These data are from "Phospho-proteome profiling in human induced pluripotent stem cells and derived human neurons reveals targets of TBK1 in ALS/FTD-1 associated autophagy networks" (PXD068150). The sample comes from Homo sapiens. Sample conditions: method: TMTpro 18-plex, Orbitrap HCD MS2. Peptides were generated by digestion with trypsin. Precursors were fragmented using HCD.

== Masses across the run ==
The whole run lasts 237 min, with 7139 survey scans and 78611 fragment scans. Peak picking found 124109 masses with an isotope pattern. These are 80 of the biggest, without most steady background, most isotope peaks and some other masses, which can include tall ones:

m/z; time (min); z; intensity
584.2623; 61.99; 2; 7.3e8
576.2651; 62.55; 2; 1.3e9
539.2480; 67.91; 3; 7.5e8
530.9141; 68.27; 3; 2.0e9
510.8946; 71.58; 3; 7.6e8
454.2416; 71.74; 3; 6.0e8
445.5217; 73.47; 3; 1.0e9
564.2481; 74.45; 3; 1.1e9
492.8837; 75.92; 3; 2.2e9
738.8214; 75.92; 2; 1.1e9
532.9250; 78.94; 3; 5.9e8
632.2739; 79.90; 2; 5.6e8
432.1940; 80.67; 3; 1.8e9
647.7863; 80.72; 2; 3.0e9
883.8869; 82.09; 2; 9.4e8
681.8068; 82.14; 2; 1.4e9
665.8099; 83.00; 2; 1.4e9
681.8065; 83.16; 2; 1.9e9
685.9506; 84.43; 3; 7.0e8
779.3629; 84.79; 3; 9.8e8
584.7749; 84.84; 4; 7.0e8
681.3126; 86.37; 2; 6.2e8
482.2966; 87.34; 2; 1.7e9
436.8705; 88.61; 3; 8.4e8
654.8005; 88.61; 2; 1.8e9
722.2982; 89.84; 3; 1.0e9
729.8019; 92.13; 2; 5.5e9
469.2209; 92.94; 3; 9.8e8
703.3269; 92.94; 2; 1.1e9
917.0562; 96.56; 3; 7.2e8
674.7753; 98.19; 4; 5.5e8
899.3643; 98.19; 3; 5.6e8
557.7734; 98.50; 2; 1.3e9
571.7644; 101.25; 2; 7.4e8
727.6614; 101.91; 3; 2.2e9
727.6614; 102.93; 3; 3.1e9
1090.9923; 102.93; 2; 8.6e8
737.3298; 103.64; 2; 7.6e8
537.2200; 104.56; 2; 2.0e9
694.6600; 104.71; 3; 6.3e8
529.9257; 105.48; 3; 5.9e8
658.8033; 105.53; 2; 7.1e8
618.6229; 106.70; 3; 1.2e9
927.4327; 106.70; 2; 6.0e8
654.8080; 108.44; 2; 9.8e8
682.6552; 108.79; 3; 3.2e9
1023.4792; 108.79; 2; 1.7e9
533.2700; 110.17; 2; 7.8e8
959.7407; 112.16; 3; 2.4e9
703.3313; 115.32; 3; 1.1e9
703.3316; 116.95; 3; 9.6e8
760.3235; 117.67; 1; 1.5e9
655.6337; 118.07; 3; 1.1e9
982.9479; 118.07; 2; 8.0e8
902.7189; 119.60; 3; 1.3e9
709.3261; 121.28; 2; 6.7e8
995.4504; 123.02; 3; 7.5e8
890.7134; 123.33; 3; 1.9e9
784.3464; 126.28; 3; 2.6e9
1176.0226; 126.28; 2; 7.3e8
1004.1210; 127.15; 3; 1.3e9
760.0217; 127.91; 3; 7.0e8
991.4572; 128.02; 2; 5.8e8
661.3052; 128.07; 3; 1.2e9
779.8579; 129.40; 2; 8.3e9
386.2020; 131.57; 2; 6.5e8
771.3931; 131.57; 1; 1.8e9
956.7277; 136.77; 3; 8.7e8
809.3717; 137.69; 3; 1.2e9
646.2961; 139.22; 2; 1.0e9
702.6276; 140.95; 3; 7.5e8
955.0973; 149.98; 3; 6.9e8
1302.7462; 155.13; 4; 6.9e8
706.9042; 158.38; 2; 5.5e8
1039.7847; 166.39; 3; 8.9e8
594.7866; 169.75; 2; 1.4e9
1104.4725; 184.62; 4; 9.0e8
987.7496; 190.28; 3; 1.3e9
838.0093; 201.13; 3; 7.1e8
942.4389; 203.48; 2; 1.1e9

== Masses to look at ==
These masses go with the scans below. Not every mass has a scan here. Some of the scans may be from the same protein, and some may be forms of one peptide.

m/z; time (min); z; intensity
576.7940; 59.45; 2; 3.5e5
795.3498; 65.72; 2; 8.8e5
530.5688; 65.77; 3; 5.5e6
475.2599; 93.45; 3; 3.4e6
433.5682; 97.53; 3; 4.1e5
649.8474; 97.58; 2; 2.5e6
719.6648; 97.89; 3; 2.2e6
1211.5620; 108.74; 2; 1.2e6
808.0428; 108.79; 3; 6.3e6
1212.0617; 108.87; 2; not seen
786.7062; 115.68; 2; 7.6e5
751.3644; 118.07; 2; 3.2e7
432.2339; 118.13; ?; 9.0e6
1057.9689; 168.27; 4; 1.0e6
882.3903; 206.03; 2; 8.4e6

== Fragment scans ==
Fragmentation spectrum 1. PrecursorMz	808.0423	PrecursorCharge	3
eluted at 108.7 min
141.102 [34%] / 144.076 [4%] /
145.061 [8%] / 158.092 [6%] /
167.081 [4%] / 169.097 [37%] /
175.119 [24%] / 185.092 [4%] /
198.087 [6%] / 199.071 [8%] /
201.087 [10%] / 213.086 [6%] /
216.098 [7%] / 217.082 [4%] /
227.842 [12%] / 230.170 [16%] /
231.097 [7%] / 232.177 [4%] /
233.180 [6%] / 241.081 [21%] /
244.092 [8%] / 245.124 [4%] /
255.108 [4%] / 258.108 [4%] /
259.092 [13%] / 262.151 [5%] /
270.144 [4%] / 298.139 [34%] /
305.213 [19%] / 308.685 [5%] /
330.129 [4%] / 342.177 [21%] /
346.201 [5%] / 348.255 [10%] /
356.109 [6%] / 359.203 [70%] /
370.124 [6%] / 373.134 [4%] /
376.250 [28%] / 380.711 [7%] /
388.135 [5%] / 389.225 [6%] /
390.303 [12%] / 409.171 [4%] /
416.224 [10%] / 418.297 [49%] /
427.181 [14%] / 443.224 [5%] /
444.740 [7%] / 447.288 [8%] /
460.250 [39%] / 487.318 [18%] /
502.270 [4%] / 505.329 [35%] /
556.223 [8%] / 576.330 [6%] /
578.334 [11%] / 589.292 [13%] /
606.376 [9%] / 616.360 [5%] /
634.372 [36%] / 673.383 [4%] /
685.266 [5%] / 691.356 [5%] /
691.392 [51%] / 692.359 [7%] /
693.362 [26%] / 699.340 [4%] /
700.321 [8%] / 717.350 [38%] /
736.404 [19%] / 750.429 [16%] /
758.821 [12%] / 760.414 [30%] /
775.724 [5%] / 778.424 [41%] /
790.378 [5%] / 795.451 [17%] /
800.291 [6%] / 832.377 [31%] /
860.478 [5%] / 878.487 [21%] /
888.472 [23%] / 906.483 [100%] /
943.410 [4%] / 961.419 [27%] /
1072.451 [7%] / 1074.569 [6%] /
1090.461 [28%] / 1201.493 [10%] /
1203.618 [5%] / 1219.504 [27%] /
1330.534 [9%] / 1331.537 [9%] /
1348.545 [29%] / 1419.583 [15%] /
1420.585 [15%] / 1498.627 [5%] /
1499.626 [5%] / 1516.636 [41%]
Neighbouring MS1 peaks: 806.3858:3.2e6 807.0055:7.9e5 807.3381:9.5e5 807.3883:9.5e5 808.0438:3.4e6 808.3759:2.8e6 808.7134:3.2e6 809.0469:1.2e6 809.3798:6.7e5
Hits:
  [TMTpro]-LSEGSQPAEEEEDQETPSR | almost certain, 99%
From: Apoptotic chromatin condensation inducer in the nucleus (ACIN1, Q9UKV3)
Ions assigned: 906.483 (b6), 359.203 (y3), 691.392 (b4), 418.297 (b1), 1516.636 (y13), 778.424 (b5), 460.250 (y4), 717.350 (y6), 169.097 (internal PA), 634.372 (b3), 505.329 (b2), 298.139 (internal PAE), 141.102 (internal PA-CO), 832.377 (y7), 760.414 (b5-H2O), 1348.545 (y11), 1090.461 (y9), 961.419 (y8), 1219.504 (y10), 175.119 (y1), 888.472 (b6-H2O), 342.177 (y3-NH3), 241.081 (internal EE-H2O), 878.487 (a6), 305.213 (intact tag), 487.318 (b2-H2O), 750.429 (a5), 1419.583 (y12), 1420.585 (y12 isotope), 427.181 (internal PAEE), 589.292 (y5), 259.092 (internal EE), 758.821 (y13++), 390.303 (a1), 201.087 (internal AE), 1201.493 (y10-H2O), 1331.537 (y11-H2O isotope), 1330.534 (y11-H2O), 606.376 (a3), 700.321 (y6-NH3), 145.061 (internal GS), 199.071 (internal SE-H2O), 244.092 (internal DQ), 556.223 (internal PAEEE), 1072.451 (y9-H2O), 216.098 (internal SQ), 231.097 (internal ET), 370.124 (internal EEE-H2O), 213.086 (internal ET-H2O), 158.092 (y1-NH3), 1074.569 (b8), 198.087 (internal SQ-H2O), 616.360 (b3-H2O), 1499.626 (y13-H2O isotope), 388.135 (internal EEE), 1203.618 (b9), 262.151 (y2), 1498.627 (y13-H2O), 443.224 (y4-NH3), 685.266 (internal PAEEEE), 373.134 (internal EDQ), 699.340 (y6-H2O), 245.124 (y2-NH3), 217.082 (internal SE), 330.129 (internal AEE), 673.383 (b4-H2O), 258.108 (internal QE), 943.410 (y8-H2O), 167.081 (internal PS-H2O), 185.092 (internal PS)

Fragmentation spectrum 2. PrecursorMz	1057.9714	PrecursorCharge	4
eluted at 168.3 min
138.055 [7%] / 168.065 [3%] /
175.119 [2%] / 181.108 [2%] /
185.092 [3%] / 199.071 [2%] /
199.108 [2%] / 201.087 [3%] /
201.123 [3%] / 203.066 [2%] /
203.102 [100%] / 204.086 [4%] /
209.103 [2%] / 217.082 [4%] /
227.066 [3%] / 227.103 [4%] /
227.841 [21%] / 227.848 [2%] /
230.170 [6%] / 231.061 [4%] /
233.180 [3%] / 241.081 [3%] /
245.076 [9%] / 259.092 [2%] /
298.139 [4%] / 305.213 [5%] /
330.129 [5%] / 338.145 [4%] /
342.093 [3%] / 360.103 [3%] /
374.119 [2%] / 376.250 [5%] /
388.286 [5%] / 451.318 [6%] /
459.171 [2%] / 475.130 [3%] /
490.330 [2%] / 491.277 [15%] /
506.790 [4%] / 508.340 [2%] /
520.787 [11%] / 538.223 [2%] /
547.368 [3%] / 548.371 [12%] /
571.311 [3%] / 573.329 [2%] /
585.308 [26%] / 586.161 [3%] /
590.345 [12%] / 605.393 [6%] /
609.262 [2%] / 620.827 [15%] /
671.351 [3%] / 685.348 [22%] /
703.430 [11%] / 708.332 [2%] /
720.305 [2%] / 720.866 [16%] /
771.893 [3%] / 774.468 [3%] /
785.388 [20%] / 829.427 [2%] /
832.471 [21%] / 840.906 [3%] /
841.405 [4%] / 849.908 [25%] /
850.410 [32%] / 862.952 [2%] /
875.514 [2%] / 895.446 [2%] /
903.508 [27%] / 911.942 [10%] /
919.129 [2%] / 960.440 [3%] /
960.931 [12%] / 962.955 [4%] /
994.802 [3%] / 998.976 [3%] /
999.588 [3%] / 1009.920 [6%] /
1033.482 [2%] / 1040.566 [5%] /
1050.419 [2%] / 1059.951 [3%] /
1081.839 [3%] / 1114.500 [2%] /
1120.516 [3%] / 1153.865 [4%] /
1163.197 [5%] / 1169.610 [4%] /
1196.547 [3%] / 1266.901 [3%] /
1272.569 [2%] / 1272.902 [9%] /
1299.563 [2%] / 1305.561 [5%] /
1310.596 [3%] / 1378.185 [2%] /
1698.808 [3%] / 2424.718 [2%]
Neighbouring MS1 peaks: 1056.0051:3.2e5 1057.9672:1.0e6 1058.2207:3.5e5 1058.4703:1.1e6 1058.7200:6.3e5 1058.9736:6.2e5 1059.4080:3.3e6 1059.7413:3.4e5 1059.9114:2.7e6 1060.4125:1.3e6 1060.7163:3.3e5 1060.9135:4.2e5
Hits:
  [TMTpro]-ADVLEAHEAEAEEPEAGK[TMTpro]S[Phospho]EAEDDEDEVDDLPS | almost certain, 98%
From: Kinase suppressor of Ras 1 (KSR1, Q8IVT5)
Ions assigned: 203.102 (y2), 850.410 (b13++ isotope), 903.508 (b6), 585.308 (b8++), 849.908 (b13++), 685.348 (b10++), 832.471 (b5), 785.388 (b12++), 720.866 (b11++), 620.827 (b9++), 491.277 (b2), 590.345 (b3), 703.430 (b4), 520.787 (b7++), 245.076 (internal ED), 376.250 (b1), 305.213 (intact tag), 1040.566 (b7), 330.129 (internal EAE), 338.145 (internal EAH), 231.061 (internal DD), 227.103 (internal EP), 298.139 (internal PEA), 962.955 (b15++), 841.405 (b13-H2O++ isotope), 217.082 (internal ED-CO), 1169.610 (b8), 201.087 (internal EA), 475.130 (internal DDED), 840.906 (b13-H2O++), 1698.808 (b13), 241.081 (internal EE-H2O), 185.092 (y2-H2O), 342.093 (internal EDD-H2O), 360.103 (internal EDD), 227.066 (internal ED-H2O), 875.514 (a6), 459.171 (internal EAEE), 374.119 (internal EDE), 209.103 (internal AH), 259.092 (internal EE), 203.066 (internal DD-CO), 199.108 (internal EP-CO), 181.108 (internal AH-CO), 1033.482 (prec-H3PO4++++), 490.330 (internal GK[TMTpro])

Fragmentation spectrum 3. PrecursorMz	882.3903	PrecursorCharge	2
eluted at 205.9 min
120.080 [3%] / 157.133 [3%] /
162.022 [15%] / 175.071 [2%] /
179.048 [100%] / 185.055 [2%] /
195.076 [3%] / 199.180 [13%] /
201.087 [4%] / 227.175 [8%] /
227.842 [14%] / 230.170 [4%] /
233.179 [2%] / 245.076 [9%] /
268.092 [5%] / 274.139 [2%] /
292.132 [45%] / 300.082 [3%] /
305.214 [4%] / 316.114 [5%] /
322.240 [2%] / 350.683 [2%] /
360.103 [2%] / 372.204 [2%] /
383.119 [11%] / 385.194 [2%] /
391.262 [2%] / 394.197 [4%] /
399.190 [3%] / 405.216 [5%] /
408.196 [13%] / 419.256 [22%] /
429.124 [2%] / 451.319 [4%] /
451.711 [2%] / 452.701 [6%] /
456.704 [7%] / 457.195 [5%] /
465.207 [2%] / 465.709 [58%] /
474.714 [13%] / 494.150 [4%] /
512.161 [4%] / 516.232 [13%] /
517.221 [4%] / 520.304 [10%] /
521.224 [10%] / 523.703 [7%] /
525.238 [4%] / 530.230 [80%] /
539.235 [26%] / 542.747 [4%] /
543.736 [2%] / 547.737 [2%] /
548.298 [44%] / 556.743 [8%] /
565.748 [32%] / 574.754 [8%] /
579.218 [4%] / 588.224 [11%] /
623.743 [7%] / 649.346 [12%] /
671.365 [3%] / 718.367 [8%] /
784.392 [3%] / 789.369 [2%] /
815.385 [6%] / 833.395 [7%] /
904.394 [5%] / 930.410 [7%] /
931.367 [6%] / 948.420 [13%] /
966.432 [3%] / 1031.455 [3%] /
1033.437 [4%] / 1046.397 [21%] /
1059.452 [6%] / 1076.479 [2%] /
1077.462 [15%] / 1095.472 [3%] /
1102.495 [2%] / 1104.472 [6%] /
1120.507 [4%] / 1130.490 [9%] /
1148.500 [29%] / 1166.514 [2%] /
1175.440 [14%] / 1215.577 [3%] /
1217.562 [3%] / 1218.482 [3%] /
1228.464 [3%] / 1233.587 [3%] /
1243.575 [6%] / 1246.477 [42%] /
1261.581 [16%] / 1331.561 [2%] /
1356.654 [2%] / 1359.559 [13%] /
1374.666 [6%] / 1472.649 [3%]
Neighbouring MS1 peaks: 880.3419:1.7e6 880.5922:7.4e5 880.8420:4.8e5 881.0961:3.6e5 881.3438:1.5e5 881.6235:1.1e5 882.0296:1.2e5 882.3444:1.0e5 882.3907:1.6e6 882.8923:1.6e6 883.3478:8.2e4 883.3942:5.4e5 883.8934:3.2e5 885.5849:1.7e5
Hits:
  [TMTpro]-NETS[Phospho]DDEALLLC[Carbamidomethyl] | highly likely, 95%
From: Low-density lipoprotein receptor-related protein 12 (LRP12, Q9Y561)
Ions assigned: 179.048 (y1), 292.132 (y2), 548.298 (b2), 1246.477 (b8), 1148.500 (b8-H3PO4), 419.256 (b1), 1046.397 (b6), 1261.581 (b9-H3PO4), 1077.462 (b7-H3PO4), 1175.440 (b7), 199.180 (internal LL-CO), 1359.559 (b9), 649.346 (b3), 520.304 (a2), 245.076 (internal DE), 227.175 (internal LL), 931.367 (b5), 1374.666 (b10-H3PO4), 405.216 (y3), 316.114 (internal DEA), 201.087 (internal EA), 305.214 (intact tag), 1472.649 (b10), 1218.482 (a8), 1228.464 (b8-H2O), 391.262 (a1), 1331.561 (a9), 360.103 (internal DDE)

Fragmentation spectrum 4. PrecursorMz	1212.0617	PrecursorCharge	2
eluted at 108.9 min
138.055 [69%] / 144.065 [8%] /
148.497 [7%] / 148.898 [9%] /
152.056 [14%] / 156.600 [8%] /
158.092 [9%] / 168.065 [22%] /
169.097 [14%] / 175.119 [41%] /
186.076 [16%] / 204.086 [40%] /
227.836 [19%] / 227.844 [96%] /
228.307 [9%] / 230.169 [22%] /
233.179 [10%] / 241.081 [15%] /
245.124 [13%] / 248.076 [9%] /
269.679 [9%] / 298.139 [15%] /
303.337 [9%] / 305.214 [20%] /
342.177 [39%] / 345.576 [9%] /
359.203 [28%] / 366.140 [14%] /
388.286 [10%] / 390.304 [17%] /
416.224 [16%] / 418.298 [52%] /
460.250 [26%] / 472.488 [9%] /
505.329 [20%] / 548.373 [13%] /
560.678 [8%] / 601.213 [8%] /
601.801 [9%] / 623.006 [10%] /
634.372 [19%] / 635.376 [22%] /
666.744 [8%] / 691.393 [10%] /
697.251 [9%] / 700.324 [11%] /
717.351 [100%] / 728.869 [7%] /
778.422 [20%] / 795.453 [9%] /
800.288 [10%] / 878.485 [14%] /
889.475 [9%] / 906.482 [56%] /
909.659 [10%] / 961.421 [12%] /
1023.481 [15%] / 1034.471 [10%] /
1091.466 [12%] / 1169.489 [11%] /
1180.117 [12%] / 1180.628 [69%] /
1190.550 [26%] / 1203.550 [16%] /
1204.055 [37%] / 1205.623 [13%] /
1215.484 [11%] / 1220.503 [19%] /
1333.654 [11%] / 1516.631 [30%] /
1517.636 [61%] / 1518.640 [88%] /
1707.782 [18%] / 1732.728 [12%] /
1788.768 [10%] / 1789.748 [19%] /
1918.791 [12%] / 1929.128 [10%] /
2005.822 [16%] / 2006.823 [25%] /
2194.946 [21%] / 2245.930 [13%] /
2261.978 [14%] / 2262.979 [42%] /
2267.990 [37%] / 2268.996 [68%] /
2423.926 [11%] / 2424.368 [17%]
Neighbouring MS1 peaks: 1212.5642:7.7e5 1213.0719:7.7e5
Hits:
  [TMTpro]-LSEGSQPAEEEEDQETPSR at M+1 | almost certain, 99%
From: Apoptotic chromatin condensation inducer in the nucleus (ACIN1, Q9UKV3)
Ions assigned: 717.351 (y6), 1518.640 (y13 2nd isotope), 1517.636 (y13 isotope), 906.482 (b6), 418.298 (b1), 175.119 (y1), 342.177 (y3-NH3), 1516.631 (y13), 359.203 (y3), 460.250 (y4), 635.376 (b3 isotope), 505.329 (b2), 305.214 (intact tag), 778.422 (b5), 634.372 (b3), 390.304 (a1), 298.139 (internal PAE), 878.485 (a6), 245.124 (y2-NH3), 961.421 (y8), 700.324 (y6-NH3), 691.393 (b4), 158.092 (y1-NH3)

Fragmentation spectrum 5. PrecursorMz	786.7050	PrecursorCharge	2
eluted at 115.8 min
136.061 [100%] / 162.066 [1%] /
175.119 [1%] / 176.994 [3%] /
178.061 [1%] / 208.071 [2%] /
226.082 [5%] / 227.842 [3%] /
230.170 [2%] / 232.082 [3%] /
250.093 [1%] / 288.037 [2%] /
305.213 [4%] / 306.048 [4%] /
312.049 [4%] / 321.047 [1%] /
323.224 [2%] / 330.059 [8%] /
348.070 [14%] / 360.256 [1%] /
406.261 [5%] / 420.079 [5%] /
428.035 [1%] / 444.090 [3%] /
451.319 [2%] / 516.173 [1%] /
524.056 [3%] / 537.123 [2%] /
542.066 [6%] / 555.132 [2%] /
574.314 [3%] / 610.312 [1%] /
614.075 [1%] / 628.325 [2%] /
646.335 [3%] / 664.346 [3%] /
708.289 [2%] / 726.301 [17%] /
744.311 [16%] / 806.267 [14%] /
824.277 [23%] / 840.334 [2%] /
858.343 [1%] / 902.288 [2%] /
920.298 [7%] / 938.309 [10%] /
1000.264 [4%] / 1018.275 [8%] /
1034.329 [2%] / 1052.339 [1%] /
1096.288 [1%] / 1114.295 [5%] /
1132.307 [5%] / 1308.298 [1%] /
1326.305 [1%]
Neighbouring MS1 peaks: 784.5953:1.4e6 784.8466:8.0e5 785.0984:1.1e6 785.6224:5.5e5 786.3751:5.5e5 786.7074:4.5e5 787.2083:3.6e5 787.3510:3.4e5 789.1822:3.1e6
Hits: unassigned

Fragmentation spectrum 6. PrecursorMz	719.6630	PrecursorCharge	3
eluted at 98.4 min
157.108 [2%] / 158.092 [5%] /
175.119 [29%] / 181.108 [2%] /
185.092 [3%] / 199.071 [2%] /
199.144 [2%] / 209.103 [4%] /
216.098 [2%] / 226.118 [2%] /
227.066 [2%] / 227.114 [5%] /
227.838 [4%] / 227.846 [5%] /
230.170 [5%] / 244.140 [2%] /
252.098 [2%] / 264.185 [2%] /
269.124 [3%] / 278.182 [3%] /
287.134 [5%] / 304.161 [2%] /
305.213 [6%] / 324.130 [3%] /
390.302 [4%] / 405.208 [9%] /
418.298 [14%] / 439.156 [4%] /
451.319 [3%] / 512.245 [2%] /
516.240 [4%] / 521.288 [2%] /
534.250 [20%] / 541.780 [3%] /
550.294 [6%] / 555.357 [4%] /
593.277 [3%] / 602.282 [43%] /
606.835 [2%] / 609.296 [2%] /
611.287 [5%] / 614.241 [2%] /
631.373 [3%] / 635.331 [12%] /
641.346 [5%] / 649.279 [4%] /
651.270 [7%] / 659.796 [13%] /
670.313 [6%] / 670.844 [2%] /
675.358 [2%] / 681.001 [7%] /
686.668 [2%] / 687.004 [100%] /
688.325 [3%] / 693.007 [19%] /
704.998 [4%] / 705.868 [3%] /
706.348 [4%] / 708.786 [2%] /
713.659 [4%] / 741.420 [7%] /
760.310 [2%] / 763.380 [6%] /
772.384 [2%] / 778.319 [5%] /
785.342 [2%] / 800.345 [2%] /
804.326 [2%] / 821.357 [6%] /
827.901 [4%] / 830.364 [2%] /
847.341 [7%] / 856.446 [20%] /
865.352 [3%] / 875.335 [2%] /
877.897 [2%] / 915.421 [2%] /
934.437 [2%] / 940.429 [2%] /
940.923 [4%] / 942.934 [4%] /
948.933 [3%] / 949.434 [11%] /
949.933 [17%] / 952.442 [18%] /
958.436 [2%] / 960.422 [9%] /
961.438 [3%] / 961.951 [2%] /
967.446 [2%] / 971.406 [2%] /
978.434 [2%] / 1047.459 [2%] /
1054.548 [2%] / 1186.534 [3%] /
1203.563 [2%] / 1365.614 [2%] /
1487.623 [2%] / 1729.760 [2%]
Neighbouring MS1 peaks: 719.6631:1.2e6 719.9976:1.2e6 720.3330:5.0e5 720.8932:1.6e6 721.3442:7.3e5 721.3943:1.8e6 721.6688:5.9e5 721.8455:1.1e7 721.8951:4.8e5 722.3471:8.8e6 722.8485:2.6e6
Hits:
  [TMTpro]-LHADDSRIS[Phospho]EDETER | highly likely, 95%
From: Apoptotic chromatin condensation inducer in the nucleus (ACIN1, Q9UKV3)
Ions assigned: 687.004 (prec-H3PO4+++), 602.282 (y10-H3PO4++), 175.119 (y1), 856.446 (b5), 534.250 (y4), 418.298 (b1), 659.796 (y11-H3PO4++), 960.422 (y8-H3PO4), 405.208 (y3), 651.270 (y10++), 741.420 (b4), 847.341 (y7-H3PO4), 305.213 (intact tag), 821.357 (y14-H3PO4++), 763.380 (b11-H3PO4++), 550.294 (b7++), 778.319 (y6), 158.092 (y1-NH3), 641.346 (b9-H3PO4++), 287.134 (y2-NH3), 390.302 (a1), 713.659 (prec-H2O+++), 209.103 (internal HA), 439.156 (internal HADD), 555.357 (b2), 649.279 (y5), 827.901 (b12-H3PO4++), 516.240 (y4-H2O), 324.130 (internal HAD), 278.182 (b2++), 705.868 (b10-H3PO4++), 541.780 (b7-NH3++), 304.161 (y2), 760.310 (y6-H2O), 606.835 (b8++), 181.108 (internal HA-CO), 1203.563 (y10-H3PO4), 244.140 (internal SR), 157.108 (y1-H2O), 708.786 (y11++)

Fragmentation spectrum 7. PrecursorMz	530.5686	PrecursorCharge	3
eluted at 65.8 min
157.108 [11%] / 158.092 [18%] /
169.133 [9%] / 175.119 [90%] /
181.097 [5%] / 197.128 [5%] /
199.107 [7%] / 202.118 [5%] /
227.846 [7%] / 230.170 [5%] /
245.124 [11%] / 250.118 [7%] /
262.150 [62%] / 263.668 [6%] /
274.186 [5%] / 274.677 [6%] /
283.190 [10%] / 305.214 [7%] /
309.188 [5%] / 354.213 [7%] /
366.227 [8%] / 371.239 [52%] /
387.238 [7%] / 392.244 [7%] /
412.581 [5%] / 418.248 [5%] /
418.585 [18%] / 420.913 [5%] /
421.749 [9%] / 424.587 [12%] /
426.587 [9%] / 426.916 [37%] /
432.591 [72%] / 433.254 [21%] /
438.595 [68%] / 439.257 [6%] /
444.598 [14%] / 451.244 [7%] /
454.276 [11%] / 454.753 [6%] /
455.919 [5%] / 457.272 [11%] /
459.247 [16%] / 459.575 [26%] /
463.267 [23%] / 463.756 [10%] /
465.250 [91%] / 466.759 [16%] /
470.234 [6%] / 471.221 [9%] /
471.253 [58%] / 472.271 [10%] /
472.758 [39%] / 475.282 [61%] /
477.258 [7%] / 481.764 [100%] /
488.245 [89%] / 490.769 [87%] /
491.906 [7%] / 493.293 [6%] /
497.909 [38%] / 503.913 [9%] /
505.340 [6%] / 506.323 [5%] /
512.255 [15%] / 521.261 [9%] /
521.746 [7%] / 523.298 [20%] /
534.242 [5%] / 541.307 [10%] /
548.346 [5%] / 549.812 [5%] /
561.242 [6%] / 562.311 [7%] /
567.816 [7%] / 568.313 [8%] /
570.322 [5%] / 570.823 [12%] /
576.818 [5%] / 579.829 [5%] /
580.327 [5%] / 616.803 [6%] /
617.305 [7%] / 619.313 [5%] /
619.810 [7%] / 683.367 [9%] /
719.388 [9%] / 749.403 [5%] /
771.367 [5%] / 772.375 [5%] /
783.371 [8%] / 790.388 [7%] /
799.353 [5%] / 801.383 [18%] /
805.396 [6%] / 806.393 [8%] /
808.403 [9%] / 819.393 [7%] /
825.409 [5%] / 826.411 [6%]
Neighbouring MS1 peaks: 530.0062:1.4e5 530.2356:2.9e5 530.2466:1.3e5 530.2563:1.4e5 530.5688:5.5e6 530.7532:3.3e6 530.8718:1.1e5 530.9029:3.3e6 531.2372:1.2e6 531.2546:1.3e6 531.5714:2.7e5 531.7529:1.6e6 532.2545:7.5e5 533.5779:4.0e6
Hits:
  [TMTpro]-SRS[Phospho]RS[Phospho]T[Phospho]PVR | almost certain, 98%
From: Apoptotic chromatin condensation inducer in the nucleus (ACIN1, Q9UKV3)
Ions assigned: 175.119 (y1), 371.239 (y3), 497.909 (prec-H3PO4+++), 158.092 (y1-NH3), 454.276 (y4-H3PO4), 157.108 (y1-H2O), 354.213 (y3-NH3), 392.244 (b1), 387.238 (b4-H3PO4++), 305.214 (intact tag), 561.242 (b6-H3PO4++), 274.677 (b2++), 274.186 (y2), 548.346 (b2), 534.242 (y4-H2O), 309.188 (b3-H3PO4++)

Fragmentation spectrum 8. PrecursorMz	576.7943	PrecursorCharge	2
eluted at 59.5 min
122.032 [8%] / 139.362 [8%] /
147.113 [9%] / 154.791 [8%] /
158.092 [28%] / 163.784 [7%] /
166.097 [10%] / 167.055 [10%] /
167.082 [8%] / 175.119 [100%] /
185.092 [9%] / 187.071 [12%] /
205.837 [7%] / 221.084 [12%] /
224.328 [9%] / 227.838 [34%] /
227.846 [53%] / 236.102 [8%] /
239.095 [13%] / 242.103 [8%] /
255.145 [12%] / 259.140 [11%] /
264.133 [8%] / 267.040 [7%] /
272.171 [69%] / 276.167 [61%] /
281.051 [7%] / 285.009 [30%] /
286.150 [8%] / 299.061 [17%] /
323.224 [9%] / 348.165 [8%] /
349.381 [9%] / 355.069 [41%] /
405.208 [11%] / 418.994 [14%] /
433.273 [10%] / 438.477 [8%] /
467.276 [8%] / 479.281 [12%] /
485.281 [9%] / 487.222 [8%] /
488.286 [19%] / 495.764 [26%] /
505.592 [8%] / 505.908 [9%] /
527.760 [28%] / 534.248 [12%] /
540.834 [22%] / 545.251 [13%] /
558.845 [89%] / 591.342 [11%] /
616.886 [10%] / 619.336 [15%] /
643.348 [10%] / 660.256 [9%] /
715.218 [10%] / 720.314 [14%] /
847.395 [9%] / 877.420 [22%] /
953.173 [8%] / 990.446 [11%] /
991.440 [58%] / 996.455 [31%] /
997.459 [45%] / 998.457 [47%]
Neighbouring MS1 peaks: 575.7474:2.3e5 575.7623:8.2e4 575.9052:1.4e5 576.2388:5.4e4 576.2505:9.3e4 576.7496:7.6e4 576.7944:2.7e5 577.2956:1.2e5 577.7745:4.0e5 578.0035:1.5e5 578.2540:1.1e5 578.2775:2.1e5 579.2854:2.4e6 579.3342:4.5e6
Hits:
  [TMTpro]-QGEEETR | highly likely, 95%
From: Lysine-rich nucleolar protein 1 (KNOP1, Q1ED39)
Ions assigned: 175.119 (y1), 276.167 (y2), 158.092 (y1-NH3), 877.420 (b5), 619.336 (b3), 720.314 (y6), 534.248 (y4), 591.342 (a3), 259.140 (y2-NH3), 405.208 (y3), 433.273 (b1)

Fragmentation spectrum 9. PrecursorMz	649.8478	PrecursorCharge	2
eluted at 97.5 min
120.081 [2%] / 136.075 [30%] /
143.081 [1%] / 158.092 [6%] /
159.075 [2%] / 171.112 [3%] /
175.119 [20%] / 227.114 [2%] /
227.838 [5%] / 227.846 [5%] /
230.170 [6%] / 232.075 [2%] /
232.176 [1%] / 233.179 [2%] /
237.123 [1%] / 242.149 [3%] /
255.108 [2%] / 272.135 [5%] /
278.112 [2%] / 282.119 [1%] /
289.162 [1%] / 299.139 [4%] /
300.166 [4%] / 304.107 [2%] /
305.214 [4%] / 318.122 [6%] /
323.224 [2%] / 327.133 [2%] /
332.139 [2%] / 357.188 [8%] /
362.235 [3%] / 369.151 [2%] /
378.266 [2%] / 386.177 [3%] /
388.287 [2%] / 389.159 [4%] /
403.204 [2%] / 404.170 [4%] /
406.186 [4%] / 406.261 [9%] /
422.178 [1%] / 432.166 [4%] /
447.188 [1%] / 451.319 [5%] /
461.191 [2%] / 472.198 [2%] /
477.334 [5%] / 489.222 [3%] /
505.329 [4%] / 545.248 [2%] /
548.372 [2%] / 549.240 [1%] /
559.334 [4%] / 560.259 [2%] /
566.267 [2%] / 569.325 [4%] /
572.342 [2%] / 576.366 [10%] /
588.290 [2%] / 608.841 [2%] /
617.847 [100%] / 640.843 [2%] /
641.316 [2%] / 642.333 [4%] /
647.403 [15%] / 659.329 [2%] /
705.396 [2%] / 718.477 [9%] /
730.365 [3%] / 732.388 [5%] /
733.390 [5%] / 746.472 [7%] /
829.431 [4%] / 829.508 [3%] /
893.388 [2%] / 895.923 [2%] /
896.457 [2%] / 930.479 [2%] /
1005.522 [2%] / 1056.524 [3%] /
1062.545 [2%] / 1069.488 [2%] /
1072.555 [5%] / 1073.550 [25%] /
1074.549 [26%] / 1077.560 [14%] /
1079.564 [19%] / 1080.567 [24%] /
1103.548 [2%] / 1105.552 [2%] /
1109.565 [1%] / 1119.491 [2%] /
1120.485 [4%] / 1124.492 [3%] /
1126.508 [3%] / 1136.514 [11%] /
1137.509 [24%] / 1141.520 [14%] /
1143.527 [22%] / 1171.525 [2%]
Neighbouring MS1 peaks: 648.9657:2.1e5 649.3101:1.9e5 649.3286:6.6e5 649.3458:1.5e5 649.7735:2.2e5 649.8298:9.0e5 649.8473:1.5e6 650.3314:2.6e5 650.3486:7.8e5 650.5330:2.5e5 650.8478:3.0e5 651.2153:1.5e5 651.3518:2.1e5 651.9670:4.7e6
Hits:
  [TMTpro]-TVAAVM[Oxidation]AC[Carbamidomethyl]R | almost certain, 99%
From: ER membrane protein complex subunit 1 (EMC1, Q8N766)
Ions assigned: 617.847 (prec-CH4SO++), 175.119 (y1), 647.403 (b4), 576.366 (b3), 718.477 (a5), 406.261 (b1), 746.472 (b5), 318.122 (y2-NH3), 158.092 (y1-NH3), 477.334 (a2), 305.214 (intact tag), 829.431 (y8-CH4SO), 389.159 (y3-NH3), 505.329 (b2), 406.186 (y3), 489.222 (y4-CH4SO), 730.365 (y7-CH4SO), 829.508 (b6-CH4SO), 378.266 (a1), 659.329 (y6-CH4SO), 640.843 (prec-H2O++), 588.290 (y5-CH4SO), 548.372 (a3)

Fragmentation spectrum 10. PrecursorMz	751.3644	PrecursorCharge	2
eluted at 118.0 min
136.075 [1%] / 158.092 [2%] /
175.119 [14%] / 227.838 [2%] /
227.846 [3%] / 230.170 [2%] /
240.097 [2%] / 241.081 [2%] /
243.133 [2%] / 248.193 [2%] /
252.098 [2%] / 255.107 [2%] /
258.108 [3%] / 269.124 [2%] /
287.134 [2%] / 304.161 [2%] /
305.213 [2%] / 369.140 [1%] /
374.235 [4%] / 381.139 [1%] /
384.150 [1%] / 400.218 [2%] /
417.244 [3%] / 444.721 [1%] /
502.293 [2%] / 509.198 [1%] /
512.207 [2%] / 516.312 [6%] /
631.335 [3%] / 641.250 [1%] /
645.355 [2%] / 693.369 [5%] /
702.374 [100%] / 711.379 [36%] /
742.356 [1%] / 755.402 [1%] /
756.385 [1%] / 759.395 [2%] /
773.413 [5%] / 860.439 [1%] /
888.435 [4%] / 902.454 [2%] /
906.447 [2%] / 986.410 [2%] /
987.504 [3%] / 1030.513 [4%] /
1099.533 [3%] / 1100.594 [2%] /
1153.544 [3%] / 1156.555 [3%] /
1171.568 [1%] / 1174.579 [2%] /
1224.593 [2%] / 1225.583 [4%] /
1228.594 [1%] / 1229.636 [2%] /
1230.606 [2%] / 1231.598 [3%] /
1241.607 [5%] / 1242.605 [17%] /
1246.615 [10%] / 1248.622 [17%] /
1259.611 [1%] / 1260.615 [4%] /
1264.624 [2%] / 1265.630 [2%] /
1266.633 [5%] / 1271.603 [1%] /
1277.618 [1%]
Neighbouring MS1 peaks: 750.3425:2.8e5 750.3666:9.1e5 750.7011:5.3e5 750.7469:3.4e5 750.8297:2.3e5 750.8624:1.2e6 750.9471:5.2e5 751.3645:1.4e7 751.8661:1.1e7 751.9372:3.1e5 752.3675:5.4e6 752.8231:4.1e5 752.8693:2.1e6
Hits:
  [TMTpro]-S[Phospho]QEQEVLER | almost certain, 99%
From: Apoptotic chromatin condensation inducer in the nucleus (ACIN1, Q9UKV3)
Ions assigned: 702.374 (prec-H3PO4++), 175.119 (y1), 516.312 (y4), 773.413 (y6), 888.435 (b5-H3PO4), 1030.513 (y8), 258.108 (internal QE), 417.244 (y3), 987.504 (b6-H3PO4), 631.335 (b3-H3PO4), 502.293 (b2-H3PO4), 645.355 (y5), 287.134 (y2-NH3), 759.395 (b4-H3PO4), 902.454 (y7), 240.097 (internal QE-H2O), 986.410 (b5), 304.161 (y2), 305.213 (intact tag), 1100.594 (b7-H3PO4), 243.133 (internal LE), 400.218 (y3-NH3), 158.092 (y1-NH3), 1229.636 (b8-H3PO4), 742.356 (prec-H2O++), 756.385 (y6-NH3), 755.402 (y6-H2O)

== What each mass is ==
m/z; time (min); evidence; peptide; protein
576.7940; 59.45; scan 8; [TMTpro]-QGEEETR; KNOP1
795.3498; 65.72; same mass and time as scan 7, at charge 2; [TMTpro]-SRS[Phospho]RS[Phospho]T[Phospho]PVR; ACIN1
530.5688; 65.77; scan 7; [TMTpro]-SRS[Phospho]RS[Phospho]T[Phospho]PVR; ACIN1
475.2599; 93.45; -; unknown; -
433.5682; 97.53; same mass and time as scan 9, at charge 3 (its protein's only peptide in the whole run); [TMTpro]-TVAAVM[Oxidation]AC[Carbamidomethyl]R; EMC1 (rests on one peptide)
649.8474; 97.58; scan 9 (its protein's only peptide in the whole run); [TMTpro]-TVAAVM[Oxidation]AC[Carbamidomethyl]R; EMC1 (rests on one peptide)
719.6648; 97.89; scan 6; [TMTpro]-LHADDSRIS[Phospho]EDETER; ACIN1
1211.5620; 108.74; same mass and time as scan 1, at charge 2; [TMTpro]-LSEGSQPAEEEEDQETPSR; ACIN1
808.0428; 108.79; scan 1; [TMTpro]-LSEGSQPAEEEEDQETPSR; ACIN1
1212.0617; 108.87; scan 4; [TMTpro]-LSEGSQPAEEEEDQETPSR at M+1; ACIN1
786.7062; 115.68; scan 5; unknown; -
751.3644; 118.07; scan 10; [TMTpro]-S[Phospho]QEQEVLER; ACIN1
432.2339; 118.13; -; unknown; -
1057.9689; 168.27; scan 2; [TMTpro]-ADVLEAHEAEAEEPEAGK[TMTpro]S[Phospho]EAEDDEDEVDDLPS; KSR1
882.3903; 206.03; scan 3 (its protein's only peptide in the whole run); [TMTpro]-NETS[Phospho]DDEALLLC[Carbamidomethyl]; LRP12 (rests on one peptide)

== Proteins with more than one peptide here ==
- Scans 1, 4, 6, 7 and 10: 4 peptides of Apoptotic chromatin condensation inducer in the nucleus (ACIN1, Q9UKV3). These scans cover residues 239-257, 328-336, 890-904 and 1327-1335 of its 1341 residues.